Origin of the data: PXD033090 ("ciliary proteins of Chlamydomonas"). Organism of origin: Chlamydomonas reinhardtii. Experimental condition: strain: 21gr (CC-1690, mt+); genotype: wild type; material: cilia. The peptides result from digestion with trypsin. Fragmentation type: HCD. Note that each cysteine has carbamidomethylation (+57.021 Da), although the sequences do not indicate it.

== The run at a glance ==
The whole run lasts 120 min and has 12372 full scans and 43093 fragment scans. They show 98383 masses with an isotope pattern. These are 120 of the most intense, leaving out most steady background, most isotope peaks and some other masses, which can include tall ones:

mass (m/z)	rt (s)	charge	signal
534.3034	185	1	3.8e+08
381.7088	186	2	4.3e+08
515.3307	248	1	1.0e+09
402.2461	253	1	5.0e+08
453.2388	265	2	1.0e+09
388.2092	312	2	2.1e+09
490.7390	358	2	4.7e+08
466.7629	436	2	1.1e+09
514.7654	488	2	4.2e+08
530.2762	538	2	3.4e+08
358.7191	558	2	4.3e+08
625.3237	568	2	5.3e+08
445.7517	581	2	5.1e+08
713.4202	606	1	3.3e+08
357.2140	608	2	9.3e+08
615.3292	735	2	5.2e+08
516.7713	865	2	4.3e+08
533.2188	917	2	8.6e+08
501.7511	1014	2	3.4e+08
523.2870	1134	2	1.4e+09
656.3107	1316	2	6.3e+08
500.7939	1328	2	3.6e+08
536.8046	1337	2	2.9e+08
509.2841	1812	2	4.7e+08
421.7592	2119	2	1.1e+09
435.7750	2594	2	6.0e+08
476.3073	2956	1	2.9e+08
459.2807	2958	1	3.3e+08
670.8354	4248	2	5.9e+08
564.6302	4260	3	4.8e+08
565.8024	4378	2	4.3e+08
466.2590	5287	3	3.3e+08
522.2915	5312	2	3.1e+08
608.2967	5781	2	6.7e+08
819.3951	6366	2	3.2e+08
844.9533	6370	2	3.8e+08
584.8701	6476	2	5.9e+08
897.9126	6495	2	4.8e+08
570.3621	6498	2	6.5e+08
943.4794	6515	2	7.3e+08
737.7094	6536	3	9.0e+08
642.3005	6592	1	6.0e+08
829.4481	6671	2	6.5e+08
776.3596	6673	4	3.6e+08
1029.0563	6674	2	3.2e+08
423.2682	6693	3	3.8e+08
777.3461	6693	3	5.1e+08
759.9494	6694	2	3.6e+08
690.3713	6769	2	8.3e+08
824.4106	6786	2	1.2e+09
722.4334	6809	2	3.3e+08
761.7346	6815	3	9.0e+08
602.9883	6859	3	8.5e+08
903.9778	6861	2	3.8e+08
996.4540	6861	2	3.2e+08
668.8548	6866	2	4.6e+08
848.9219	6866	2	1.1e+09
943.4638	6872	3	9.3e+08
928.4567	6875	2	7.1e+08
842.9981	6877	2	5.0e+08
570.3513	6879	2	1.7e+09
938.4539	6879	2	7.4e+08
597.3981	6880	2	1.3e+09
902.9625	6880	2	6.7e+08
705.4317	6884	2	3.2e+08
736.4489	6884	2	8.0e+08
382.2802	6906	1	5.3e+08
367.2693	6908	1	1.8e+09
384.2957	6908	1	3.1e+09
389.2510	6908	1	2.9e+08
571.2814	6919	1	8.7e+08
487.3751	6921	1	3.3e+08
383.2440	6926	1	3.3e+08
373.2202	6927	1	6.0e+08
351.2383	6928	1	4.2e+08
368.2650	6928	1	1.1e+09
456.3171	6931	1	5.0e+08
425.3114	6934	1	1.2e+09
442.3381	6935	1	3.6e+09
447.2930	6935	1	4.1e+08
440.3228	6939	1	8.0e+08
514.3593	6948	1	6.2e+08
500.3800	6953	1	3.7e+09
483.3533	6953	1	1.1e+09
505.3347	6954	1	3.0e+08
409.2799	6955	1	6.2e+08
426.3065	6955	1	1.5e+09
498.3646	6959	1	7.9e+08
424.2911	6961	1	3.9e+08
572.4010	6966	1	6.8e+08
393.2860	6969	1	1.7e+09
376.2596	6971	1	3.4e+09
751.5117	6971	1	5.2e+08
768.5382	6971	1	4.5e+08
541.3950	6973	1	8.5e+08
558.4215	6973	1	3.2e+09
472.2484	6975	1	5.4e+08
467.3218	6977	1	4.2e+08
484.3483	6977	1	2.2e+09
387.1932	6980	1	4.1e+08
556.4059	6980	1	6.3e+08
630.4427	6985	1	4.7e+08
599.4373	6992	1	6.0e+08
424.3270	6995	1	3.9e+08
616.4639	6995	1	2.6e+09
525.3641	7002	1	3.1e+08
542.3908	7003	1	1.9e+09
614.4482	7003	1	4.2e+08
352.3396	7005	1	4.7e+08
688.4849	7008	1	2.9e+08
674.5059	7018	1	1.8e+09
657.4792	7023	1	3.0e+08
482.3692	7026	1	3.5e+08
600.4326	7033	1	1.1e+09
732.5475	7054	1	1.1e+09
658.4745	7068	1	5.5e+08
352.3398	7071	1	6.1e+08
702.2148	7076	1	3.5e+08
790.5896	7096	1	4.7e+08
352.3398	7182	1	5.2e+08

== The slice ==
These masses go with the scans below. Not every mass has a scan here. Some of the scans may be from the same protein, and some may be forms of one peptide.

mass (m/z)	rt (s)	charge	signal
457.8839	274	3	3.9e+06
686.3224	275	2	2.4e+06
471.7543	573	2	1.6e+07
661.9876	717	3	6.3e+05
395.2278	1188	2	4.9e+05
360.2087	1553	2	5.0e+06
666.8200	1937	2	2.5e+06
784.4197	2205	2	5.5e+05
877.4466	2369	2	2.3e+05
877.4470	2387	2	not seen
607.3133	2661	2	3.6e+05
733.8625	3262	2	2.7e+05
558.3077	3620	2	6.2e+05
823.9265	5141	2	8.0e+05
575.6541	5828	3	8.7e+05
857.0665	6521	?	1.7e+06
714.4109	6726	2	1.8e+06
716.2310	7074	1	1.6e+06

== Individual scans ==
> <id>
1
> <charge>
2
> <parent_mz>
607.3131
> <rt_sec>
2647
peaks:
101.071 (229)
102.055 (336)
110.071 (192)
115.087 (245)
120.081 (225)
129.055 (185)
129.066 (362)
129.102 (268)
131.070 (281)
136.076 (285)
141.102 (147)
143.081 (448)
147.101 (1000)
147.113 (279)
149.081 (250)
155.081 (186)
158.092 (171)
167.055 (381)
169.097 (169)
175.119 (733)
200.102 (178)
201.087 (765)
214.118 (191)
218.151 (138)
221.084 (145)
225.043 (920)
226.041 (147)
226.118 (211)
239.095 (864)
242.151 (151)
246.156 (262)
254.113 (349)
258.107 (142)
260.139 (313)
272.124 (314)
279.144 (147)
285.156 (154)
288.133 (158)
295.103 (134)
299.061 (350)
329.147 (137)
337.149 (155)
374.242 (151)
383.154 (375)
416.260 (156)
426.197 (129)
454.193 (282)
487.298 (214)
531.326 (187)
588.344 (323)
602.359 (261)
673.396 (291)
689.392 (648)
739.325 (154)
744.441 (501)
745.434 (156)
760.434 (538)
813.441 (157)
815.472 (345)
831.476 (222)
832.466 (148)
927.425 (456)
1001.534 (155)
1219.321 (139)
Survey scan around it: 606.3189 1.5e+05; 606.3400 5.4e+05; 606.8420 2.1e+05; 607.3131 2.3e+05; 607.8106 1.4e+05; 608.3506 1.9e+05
Best hit: (-17.03)-QAAEAATTAAVAR
Confidence: 99%
Source protein: Uncharacterized protein (CHLRE_01g040600v5, A0A2K3E7E5)
Marked peaks: 175.12 (y(1)+) | 689.39 (y(7)+) | 760.43 (y(8)+) | 383.15 (b(4)+) | 254.11 (b(3)+) | 102.06 (imm E) | 588.34 (y(6)+) | 272.12 (internal AAE) | 454.19 (b(5)+) | 246.16 (y(2)+) | 101.07 (imm Q) | 831.48 (y(9)+) | 487.30 (y(5)+) | 226.12 (a(3)+) | 155.08 (a(2)+) | 158.09 (y(1)-NH3+) | 416.26 (y(4)+) | 242.15 (internal AAV) | 426.20 (a(5)+)

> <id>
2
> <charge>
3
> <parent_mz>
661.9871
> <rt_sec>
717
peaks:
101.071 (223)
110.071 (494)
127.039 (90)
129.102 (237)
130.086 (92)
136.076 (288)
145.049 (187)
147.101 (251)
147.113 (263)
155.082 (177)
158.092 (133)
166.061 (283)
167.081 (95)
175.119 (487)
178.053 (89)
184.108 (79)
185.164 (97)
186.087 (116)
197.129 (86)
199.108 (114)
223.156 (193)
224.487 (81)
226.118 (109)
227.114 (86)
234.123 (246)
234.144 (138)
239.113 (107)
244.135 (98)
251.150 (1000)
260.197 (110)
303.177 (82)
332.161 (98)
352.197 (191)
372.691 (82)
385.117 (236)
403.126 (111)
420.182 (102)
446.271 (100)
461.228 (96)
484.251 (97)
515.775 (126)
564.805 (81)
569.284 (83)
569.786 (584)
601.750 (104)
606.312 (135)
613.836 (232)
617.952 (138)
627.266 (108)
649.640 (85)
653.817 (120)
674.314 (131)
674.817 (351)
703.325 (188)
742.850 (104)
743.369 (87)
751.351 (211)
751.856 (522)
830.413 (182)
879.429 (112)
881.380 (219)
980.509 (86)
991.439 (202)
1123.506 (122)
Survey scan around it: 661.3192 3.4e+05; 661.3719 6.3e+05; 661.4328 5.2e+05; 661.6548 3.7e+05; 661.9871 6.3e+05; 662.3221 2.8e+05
Best hit: LHTEPGPGAYESHTTTQR as its M+2 isotope
Confidence: 99%
Source protein: Uncharacterized protein (CHLRE_10g432770v5, A0A2K3D9Z2)
Marked peaks: 251.15 (b(2)+) | 751.86 (y(14)++ M+1) | 110.07 (imm H) | 175.12 (y(1)+) | 674.82 (y(12)++ M+1) | 136.08 (imm Y) | 101.07 (imm Q) | 751.35 (y(14)++) | 223.16 (a(2)+) | 352.20 (b(3)+) | 830.41 (y(7)+) | 606.31 (y(5)+) | 158.09 (y(1)-NH3+) | 674.31 (y(12)++) | 226.12 (internal PGA) | 742.85 (y(14)-NH3++) | 244.14 (y(4)-H2O++) | 743.37 (y(6)+) | 303.18 (y(2)+)

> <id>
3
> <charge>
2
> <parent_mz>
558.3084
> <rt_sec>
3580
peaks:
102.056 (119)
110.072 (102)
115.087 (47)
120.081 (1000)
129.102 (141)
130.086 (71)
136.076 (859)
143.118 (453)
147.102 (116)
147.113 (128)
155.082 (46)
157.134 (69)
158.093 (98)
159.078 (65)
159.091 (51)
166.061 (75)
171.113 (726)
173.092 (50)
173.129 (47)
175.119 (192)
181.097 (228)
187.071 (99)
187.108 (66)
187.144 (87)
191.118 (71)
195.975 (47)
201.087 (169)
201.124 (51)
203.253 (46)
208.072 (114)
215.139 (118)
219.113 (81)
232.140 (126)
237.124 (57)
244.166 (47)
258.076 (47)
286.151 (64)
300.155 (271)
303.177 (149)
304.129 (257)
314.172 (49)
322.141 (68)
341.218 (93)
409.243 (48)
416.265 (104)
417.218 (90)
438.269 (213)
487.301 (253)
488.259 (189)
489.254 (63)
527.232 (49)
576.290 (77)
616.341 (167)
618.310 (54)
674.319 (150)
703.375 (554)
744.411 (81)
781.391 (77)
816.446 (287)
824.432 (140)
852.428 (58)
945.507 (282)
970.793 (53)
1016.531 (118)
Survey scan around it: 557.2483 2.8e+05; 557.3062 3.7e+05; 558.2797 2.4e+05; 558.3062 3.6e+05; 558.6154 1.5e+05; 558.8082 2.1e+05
Best hit: VAELSEALAGR
Confidence: 99%
Source protein: Uncharacterized protein (CHLRE_01g040600v5, A0A2K3E7E5)
Marked peaks: 171.11 (b(2)+) | 703.38 (y(7)+) | 143.12 (a(2)+) | 816.45 (y(8)+) | 945.51 (y(9)+) | 300.16 (b(3)+) | 487.30 (y(5)+) | 175.12 (y(1)+) | 616.34 (y(6)+) | 303.18 (y(3)+) | 232.14 (y(2)+) | 102.06 (imm E) | 1016.53 (y(10)+) | 416.27 (y(4)+) | 158.09 (y(1)-NH3+) | 286.15 (y(3)-NH3+) | 314.17 (internal AEL)

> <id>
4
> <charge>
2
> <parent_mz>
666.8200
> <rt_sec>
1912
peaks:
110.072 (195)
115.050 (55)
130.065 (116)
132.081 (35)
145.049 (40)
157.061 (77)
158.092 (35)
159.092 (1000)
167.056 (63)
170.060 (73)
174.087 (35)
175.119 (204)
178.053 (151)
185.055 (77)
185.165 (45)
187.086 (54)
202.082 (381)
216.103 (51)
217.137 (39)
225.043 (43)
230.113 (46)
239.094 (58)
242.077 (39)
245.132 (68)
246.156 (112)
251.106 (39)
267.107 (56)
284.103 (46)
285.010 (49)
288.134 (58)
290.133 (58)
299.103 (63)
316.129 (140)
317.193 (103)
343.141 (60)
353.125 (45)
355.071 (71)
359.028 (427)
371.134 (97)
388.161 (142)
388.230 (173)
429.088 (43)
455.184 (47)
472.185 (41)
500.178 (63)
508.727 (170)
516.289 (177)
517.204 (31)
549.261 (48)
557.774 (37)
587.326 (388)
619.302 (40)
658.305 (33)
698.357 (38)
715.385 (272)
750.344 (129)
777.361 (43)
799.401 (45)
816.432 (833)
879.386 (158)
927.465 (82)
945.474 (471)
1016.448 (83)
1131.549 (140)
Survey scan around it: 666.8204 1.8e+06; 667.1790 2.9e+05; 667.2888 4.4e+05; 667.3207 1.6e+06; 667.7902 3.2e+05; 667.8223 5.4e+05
Best hit: SNWETQAQAAAR
Confidence: 99%
Source protein: Flagellar associated protein (FAP213, A0ABF7PHG4)
Marked peaks: 159.09 (imm W) | 816.43 (y(8)+) | 945.47 (y(9)+) | 587.33 (y(6)+) | 202.08 (b(2)+) | 715.39 (y(7)+) | 175.12 (y(1)+) | 516.29 (y(5)+) | 388.23 (y(4)+) | 388.16 (b(3)+) | 316.13 (internal WE) | 1131.55 (y(10)+) | 246.16 (y(2)+) | 317.19 (y(3)+) | 371.13 (b(3)-NH3+) | 1016.45 (b(9)+) | 927.47 (y(9)-H2O+) | 185.06 (b(2)-NH3+) | 500.18 (b(4)-NH3+) | 288.13 (internal WE-CO) | 230.11 (internal TQ) | 799.40 (y(8)-NH3+) | 698.36 (y(7)-NH3+) | 158.09 (y(1)-NH3+) | 174.09 (a(2)+) | 658.31 (p-NH3++) | 517.20 (b(4)+)

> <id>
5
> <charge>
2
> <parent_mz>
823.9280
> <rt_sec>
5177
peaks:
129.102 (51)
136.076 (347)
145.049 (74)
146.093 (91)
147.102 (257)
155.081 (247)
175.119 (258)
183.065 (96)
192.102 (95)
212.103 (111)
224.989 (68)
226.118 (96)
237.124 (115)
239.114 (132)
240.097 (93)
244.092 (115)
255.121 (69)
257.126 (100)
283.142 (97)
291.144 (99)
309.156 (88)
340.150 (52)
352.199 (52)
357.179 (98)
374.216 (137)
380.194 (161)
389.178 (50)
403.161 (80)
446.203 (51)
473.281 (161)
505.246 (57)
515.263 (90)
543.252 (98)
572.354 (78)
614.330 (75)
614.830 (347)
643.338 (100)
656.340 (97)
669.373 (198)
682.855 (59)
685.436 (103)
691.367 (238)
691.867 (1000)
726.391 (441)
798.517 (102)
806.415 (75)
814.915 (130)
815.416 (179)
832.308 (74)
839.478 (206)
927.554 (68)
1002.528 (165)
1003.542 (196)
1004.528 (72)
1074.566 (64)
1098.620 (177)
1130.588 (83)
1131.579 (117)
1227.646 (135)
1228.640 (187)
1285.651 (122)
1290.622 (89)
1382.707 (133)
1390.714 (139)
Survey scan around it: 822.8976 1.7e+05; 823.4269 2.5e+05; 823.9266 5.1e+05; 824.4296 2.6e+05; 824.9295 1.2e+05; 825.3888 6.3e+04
Best hit: QQYEGNEILVVAQR
Confidence: 99%
Source protein: Uncharacterized protein (CHLRE_01g040600v5, A0A2K3E7E5)
Marked peaks: 136.08 (imm Y) | 175.12 (y(1)+) | 1228.64 (y(11)+ M+1) | 815.42 (p-NH3++) | 1098.62 (y(10)+) | 473.28 (y(4)+) | 1390.71 (y(12)+) | 374.22 (y(3)+) | 1227.65 (y(11)+) | 239.11 (b(2)-H2O+) | 814.92 (p-H2O++) | 685.44 (y(6)+) | 798.52 (y(7)+) | 257.13 (b(2)+) | 240.10 (b(2)-NH3+) | 403.16 (b(3)-NH3+) | 572.35 (y(5)+) | 614.33 (y(11)++) | 832.31 (b(7)-NH3+) | 927.55 (y(8)+)

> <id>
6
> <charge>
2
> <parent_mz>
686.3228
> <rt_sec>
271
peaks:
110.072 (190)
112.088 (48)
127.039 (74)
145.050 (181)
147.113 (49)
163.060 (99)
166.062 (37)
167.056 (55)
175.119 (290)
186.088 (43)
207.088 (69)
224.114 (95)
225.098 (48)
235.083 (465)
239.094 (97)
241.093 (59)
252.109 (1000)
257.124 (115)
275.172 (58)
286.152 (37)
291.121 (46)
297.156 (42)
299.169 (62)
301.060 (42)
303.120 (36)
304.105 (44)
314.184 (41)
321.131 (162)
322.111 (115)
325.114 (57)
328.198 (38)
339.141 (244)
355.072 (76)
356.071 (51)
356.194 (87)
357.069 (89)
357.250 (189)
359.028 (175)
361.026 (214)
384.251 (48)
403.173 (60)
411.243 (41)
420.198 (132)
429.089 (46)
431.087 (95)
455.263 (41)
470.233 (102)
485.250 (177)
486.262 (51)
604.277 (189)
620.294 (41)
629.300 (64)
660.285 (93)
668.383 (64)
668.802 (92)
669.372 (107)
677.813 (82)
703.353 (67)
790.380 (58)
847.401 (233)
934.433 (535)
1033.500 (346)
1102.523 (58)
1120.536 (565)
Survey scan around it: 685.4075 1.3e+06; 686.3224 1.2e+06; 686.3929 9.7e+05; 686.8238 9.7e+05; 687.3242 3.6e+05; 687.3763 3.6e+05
Best hit: NHSVSGSVGGGGGGSR
Confidence: 99%
Source protein: Uncharacterized protein (CHLRE_10g432770v5, A0A2K3D9Z2)
Marked peaks: 252.11 (b(2)+) | 1120.54 (y(14)+) | 934.43 (y(12)+) | 235.08 (b(2)-NH3+) | 1033.50 (y(13)+) | 175.12 (y(1)+) | 339.14 (b(3)+) | 847.40 (y(11)+) | 110.07 (imm H) | 604.28 (y(8)+) | 321.13 (b(3)-H2O+) | 420.20 (b(4)-H2O+) | 322.11 (b(3)-NH3+) | 224.11 (a(2)+) | 677.81 (p-NH3++) | 207.09 (internal HS-H2O) | 703.35 (y(9)+) | 629.30 (y(15)++) | 790.38 (y(10)+) | 1102.52 (y(14)-H2O+) | 225.10 (internal HS) | 112.09 (imm R-NH3) | 620.29 (y(15)-H2O++)

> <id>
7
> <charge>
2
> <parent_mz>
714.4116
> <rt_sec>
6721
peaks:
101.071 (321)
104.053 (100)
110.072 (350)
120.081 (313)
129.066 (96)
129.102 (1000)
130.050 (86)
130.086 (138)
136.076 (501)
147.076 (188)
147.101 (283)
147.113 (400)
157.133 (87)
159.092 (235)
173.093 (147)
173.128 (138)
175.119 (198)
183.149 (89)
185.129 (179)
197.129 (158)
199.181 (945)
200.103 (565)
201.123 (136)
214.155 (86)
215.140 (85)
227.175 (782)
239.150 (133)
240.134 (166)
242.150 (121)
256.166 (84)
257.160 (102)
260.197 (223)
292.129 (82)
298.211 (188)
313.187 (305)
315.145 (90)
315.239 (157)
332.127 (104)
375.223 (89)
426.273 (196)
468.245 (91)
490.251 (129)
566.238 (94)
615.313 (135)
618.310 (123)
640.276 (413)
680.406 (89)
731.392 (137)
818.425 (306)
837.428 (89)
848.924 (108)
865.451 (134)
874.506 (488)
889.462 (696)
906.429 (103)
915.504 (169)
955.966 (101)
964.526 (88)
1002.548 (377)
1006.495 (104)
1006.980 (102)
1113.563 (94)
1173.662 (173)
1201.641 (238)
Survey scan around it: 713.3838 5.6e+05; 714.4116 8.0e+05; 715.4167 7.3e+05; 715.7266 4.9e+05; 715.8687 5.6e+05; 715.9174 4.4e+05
Best hit: LLAQIASLQDDIK
Confidence: 99%
Source protein: Uncharacterized protein (CHLRE_01g040600v5, A0A2K3E7E5)
Marked peaks: 129.10 (y(1)-H2O+) | 199.18 (a(2)+) | 227.18 (b(2)+) | 889.46 (y(8)+) | 147.11 (y(1)+) | 1002.55 (y(9)+) | 101.07 (imm Q) | 818.43 (y(7)+) | 313.19 (internal LAQ) | 1201.64 (y(11)+) | 260.20 (y(2)+) | 426.27 (b(4)+) | 298.21 (b(3)+) | 130.09 (y(1)-NH3+) | 731.39 (y(6)+) | 490.25 (y(4)+) | 618.31 (y(5)+) | 375.22 (y(3)+)

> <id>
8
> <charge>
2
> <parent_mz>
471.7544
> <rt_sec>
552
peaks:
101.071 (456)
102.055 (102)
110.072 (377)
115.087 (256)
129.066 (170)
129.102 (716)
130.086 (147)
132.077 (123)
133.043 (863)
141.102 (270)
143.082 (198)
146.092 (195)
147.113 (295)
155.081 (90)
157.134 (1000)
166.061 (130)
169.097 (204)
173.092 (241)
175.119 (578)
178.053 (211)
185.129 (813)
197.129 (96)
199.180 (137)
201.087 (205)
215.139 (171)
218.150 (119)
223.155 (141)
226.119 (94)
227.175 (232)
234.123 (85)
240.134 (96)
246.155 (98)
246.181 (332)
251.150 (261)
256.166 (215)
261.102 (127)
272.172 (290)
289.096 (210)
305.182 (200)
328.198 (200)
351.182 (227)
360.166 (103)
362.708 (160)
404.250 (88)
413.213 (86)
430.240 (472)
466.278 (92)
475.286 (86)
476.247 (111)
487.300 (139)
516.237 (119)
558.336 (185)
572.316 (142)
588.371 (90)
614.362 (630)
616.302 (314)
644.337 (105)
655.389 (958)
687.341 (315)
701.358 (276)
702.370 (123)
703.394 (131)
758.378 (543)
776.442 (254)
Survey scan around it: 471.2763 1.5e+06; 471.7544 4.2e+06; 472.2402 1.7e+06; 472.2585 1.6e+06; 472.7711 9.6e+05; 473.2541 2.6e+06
Best hit: AEQPSALAR
Confidence: 55%
Source protein: Uncharacterized protein (CHLRE_10g432770v5, A0A2K3D9Z2), if the peptide is right
Marked peaks: 614.36 (y(6)+) | 175.12 (y(1)+) | 101.07 (imm Q) | 173.09 (a(2)+) | 201.09 (b(2)+) | 362.71 (y(7)-H2O++) | 102.06 (imm E) | 246.16 (y(2)+)

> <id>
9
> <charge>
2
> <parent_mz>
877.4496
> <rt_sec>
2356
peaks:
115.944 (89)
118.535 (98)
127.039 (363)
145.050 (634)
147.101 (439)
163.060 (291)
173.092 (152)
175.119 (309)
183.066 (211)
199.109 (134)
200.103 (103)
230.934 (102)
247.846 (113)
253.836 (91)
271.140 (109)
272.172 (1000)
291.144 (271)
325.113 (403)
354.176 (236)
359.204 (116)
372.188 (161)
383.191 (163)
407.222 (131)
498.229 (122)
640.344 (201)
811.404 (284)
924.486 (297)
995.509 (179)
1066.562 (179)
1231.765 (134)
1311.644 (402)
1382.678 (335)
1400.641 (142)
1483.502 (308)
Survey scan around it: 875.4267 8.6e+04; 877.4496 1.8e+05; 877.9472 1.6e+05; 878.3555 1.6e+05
Best hit: TAAGAAGSTAAIGGGPPSPSR
Confidence: 99%
Source protein: Uncharacterized protein (CHLRE_01g040600v5, A0A2K3E7E5)
Marked peaks: 1311.64 (y(15)+) | 1382.68 (y(16)+) | 175.12 (y(1)+) | 924.49 (y(10)+) | 811.40 (y(9)+) | 354.18 (b(5)-H2O+) | 640.34 (y(6)+) | 1066.56 (y(12)+) | 995.51 (y(11)+) | 372.19 (b(5)+) | 173.09 (b(2)+) | 359.20 (y(3)+) | 271.14 (internal AAGA) | 200.10 (internal AAG)

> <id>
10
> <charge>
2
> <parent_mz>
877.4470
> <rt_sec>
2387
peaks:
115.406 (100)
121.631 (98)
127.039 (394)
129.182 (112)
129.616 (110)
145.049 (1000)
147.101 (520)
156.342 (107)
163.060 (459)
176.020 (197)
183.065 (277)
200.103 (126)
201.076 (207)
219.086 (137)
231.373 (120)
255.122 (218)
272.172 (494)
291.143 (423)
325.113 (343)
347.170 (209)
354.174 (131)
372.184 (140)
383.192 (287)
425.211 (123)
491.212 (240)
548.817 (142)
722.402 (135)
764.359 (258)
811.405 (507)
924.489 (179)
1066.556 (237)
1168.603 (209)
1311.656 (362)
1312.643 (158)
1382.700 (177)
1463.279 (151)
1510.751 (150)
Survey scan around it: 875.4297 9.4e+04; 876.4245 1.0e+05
Same precursor as scan 9. Recurring here: that scan's b(5)+, y(9)+, y(10)+, y(12)+, y(15)+ and y(16)+.
Best hit: TAAGAAGSTAAIGGGPPSPSR
Confidence: 90%
Source protein: Uncharacterized protein (CHLRE_01g040600v5, A0A2K3E7E5)
Marked peaks: 811.41 (y(9)+) | 1311.66 (y(15)+) | 1066.56 (y(12)+) | 924.49 (y(10)+) | 1382.70 (y(16)+) | 1510.75 (y(18)+) | 372.18 (b(5)+) | 354.17 (b(5)-H2O+) | 200.10 (internal AAG) | 425.21 (b(6)-H2O+)

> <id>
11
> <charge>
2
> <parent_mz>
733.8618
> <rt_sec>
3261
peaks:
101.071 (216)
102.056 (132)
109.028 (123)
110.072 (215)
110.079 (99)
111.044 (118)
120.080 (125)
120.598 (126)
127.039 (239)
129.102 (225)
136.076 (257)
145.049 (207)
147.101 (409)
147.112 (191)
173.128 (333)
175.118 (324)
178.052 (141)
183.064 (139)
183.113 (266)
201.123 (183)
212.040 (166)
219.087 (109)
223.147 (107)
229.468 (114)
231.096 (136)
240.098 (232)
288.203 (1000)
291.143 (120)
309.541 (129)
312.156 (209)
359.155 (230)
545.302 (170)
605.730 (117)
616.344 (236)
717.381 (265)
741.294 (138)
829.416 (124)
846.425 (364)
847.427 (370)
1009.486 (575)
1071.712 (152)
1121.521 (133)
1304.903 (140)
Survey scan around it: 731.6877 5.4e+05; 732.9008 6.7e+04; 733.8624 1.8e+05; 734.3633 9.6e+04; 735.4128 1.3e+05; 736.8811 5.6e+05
Best hit: VTEQYETAAADLR
Confidence: 99%
Source protein: Uncharacterized protein (CHLRE_01g040600v5, A0A2K3E7E5)
Marked peaks: 288.20 (y(2)+) | 1009.49 (y(9)+) | 847.43 (y(8)+ M+1) | 846.43 (y(8)+) | 173.13 (a(2)+) | 175.12 (y(1)+) | 183.11 (b(2)-H2O+) | 717.38 (y(7)+) | 136.08 (imm Y) | 616.34 (y(6)+) | 359.16 (internal TEQ) | 101.07 (imm Q) | 312.16 (b(3)-H2O+) | 201.12 (b(2)+) | 545.30 (y(5)+) | 231.10 (internal TE) | 102.06 (imm E) | 829.42 (y(8)-NH3+)

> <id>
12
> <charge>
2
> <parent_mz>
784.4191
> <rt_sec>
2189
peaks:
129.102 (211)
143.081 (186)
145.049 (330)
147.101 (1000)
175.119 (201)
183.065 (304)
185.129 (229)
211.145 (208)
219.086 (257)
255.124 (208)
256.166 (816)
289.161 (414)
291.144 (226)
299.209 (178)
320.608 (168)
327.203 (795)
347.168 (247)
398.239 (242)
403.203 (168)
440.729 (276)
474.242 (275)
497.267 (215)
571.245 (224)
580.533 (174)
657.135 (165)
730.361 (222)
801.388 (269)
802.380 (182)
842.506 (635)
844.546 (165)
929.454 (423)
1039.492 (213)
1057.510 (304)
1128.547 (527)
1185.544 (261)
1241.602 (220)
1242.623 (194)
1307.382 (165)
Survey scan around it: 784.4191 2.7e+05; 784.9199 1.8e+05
Best hit: AAIALAQQAQQANNR
Confidence: 99%
Source protein: Uncharacterized protein (CHLRE_10g432770v5, A0A2K3D9Z2)
Marked peaks: 256.17 (b(3)+) | 327.20 (b(4)+) | 1128.55 (y(10)+) | 929.45 (y(8)+) | 289.16 (y(2)+) | 1057.51 (y(9)+) | 474.24 (y(4)+) | 801.39 (y(7)+) | 185.13 (internal AI) | 730.36 (y(6)+) | 175.12 (y(1)+) | 143.08 (b(2)+) | 299.21 (a(4)+) | 403.20 (y(3)+)

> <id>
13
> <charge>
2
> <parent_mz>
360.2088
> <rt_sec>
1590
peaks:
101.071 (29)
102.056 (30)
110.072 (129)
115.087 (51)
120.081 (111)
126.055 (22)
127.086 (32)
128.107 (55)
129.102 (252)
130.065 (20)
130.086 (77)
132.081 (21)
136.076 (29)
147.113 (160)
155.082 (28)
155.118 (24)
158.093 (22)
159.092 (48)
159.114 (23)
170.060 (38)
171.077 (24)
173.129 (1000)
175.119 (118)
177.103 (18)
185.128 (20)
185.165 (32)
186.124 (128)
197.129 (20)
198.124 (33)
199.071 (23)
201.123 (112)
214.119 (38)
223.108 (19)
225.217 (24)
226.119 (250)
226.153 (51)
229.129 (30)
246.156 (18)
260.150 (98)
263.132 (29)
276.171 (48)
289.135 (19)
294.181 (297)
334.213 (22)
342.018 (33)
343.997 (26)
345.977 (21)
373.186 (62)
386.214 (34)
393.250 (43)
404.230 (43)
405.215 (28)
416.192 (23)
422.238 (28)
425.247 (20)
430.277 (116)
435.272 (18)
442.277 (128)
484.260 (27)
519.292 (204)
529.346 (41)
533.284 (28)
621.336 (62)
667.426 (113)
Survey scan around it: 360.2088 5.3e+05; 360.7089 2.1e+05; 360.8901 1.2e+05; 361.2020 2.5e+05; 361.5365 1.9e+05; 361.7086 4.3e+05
Best hit: SLPGAFK
Confidence: 75%
Source protein: pyruvate, phosphate dikinase (CHLRE_17g734548v5, A0A2K3CR97), if the peptide is right
Marked peaks: 173.13 (a(2)+) | 294.18 (y(2)+) | 129.10 (y(1)-H2O+) | 226.12 (internal PGA) | 519.29 (y(5)+) | 147.11 (y(1)+) | 201.12 (b(2)+) | 120.08 (imm F) | 260.15 (y(5)++) | 130.09 (y(1)-NH3+) | 373.19 (internal PGAF) | 276.17 (y(2)-H2O+) | 404.23 (y(4)-H2O+) | 127.09 (internal PG-CO) | 405.22 (y(4)-NH3+) | 155.08 (internal PG) | 422.24 (y(4)+)

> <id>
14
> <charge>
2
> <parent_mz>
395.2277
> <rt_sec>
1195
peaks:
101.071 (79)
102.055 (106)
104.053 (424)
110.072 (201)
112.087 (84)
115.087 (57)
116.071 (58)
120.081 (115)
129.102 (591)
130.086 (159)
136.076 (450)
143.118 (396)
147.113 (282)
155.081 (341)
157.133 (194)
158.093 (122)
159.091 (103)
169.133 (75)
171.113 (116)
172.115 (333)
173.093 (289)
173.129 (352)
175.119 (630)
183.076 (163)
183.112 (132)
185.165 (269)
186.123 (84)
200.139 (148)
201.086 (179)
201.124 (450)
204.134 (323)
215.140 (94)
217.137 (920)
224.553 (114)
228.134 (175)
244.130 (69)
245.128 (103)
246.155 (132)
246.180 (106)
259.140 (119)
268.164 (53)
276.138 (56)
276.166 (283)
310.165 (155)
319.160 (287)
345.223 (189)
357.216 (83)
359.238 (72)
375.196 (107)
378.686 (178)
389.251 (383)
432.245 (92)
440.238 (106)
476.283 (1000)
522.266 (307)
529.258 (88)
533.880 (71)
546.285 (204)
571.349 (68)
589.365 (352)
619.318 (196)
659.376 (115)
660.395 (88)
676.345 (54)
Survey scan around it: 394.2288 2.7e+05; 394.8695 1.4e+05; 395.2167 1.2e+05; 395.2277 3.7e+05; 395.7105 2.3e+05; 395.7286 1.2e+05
Best hit: EALSLTR
Confidence: 99%
Source protein: Uncharacterized protein (CHLRE_01g040600v5, A0A2K3E7E5)
Marked peaks: 476.28 (y(4)+) | 175.12 (y(1)+) | 389.25 (y(3)+) | 589.37 (y(5)+) | 173.09 (a(2)+) | 276.17 (y(2)+) | 201.09 (b(2)+) | 183.08 (b(2)-H2O+) | 158.09 (y(1)-NH3+) | 259.14 (y(2)-NH3+) | 102.06 (a(1)+) | 112.09 (imm R-NH3) | 571.35 (y(5)-H2O+)

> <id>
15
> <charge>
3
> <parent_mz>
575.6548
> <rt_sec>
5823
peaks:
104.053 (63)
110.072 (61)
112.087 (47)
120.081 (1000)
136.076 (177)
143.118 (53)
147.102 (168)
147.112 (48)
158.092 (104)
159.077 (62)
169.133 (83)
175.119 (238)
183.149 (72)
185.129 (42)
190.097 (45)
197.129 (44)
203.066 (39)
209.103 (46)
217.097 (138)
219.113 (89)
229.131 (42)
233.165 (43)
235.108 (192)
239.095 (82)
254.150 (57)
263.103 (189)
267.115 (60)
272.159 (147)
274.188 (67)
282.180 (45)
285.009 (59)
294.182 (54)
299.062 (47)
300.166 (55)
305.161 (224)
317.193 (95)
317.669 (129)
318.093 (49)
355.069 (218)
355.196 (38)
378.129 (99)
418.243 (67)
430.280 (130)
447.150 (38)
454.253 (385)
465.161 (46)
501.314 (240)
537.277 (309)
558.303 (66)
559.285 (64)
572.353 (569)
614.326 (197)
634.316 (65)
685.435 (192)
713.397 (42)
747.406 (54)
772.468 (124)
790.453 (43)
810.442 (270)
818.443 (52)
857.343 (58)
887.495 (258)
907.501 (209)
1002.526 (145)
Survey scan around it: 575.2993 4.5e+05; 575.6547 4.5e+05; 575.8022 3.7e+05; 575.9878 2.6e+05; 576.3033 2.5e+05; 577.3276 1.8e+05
Best hit: HASGLAPLAPPVPNEVR
Confidence: 99%
Source protein: Uncharacterized protein (CHLRE_10g432770v5, A0A2K3D9Z2)
Marked peaks: 454.25 (y(8)++) | 537.28 (b(6)+) | 810.44 (y(7)+) | 175.12 (y(1)+) | 907.50 (y(8)+) | 614.33 (y(5)+) | 317.67 (b(7)++) | 158.09 (y(1)-NH3+) | 274.19 (y(2)+) | 634.32 (internal PPVPNE) | 110.07 (imm H) | 294.18 (internal PPV) | 747.41 (b(8)+) | 818.44 (b(9)+) | 112.09 (imm R-NH3) | 209.10 (b(2)+) | 282.18 (internal LAP) | 790.45 (a(9)+) | 713.40 (y(6)+)

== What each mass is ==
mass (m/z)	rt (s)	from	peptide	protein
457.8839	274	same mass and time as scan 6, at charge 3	NHSVSGSVGGGGGGSR	Uncharacterized protein (A0A2K3D9Z2)
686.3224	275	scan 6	NHSVSGSVGGGGGGSR	Uncharacterized protein (A0A2K3D9Z2)
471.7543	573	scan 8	AEQPSALAR (uncertain)	Uncharacterized protein (A0A2K3D9Z2), if the peptide is right
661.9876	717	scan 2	LHTEPGPGAYESHTTTQR as its M+2 isotope	Uncharacterized protein (A0A2K3D9Z2)
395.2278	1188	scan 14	EALSLTR	Uncharacterized protein (A0A2K3E7E5)
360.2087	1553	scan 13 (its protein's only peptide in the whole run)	SLPGAFK (uncertain)	pyruvate, phosphate dikinase (A0A2K3CR97), if the peptide is right (rests on one peptide)
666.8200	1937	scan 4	SNWETQAQAAAR	FAP213
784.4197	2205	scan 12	AAIALAQQAQQANNR	Uncharacterized protein (A0A2K3D9Z2)
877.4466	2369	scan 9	TAAGAAGSTAAIGGGPPSPSR	Uncharacterized protein (A0A2K3E7E5)
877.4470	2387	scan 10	TAAGAAGSTAAIGGGPPSPSR	Uncharacterized protein (A0A2K3E7E5)
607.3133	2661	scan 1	(-17.03)-QAAEAATTAAVAR	Uncharacterized protein (A0A2K3E7E5)
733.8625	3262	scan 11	VTEQYETAAADLR	Uncharacterized protein (A0A2K3E7E5)
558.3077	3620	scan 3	VAELSEALAGR	Uncharacterized protein (A0A2K3E7E5)
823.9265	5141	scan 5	QQYEGNEILVVAQR	Uncharacterized protein (A0A2K3E7E5)
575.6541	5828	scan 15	HASGLAPLAPPVPNEVR	Uncharacterized protein (A0A2K3D9Z2)
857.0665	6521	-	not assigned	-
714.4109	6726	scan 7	LLAQIASLQDDIK	Uncharacterized protein (A0A2K3E7E5)
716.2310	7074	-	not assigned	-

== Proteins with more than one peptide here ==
- Scans 1, 3, 5, 7, 9, 10, 11 and 14: 7 peptides of Uncharacterized protein (CHLRE_01g040600v5, A0A2K3E7E5). These scans cover residues 529-541, 563-576, 606-618, 628-638, 886-892, 912-924 and 1004-1024 of its 1794 residues.
- Scans 2, 6, 12 and 15: 4 peptides of Uncharacterized protein (CHLRE_10g432770v5, A0A2K3D9Z2). These scans cover residues 105-121, 133-150, 292-307 and 549-563 of its 573 residues. Scan 8 may belong here too.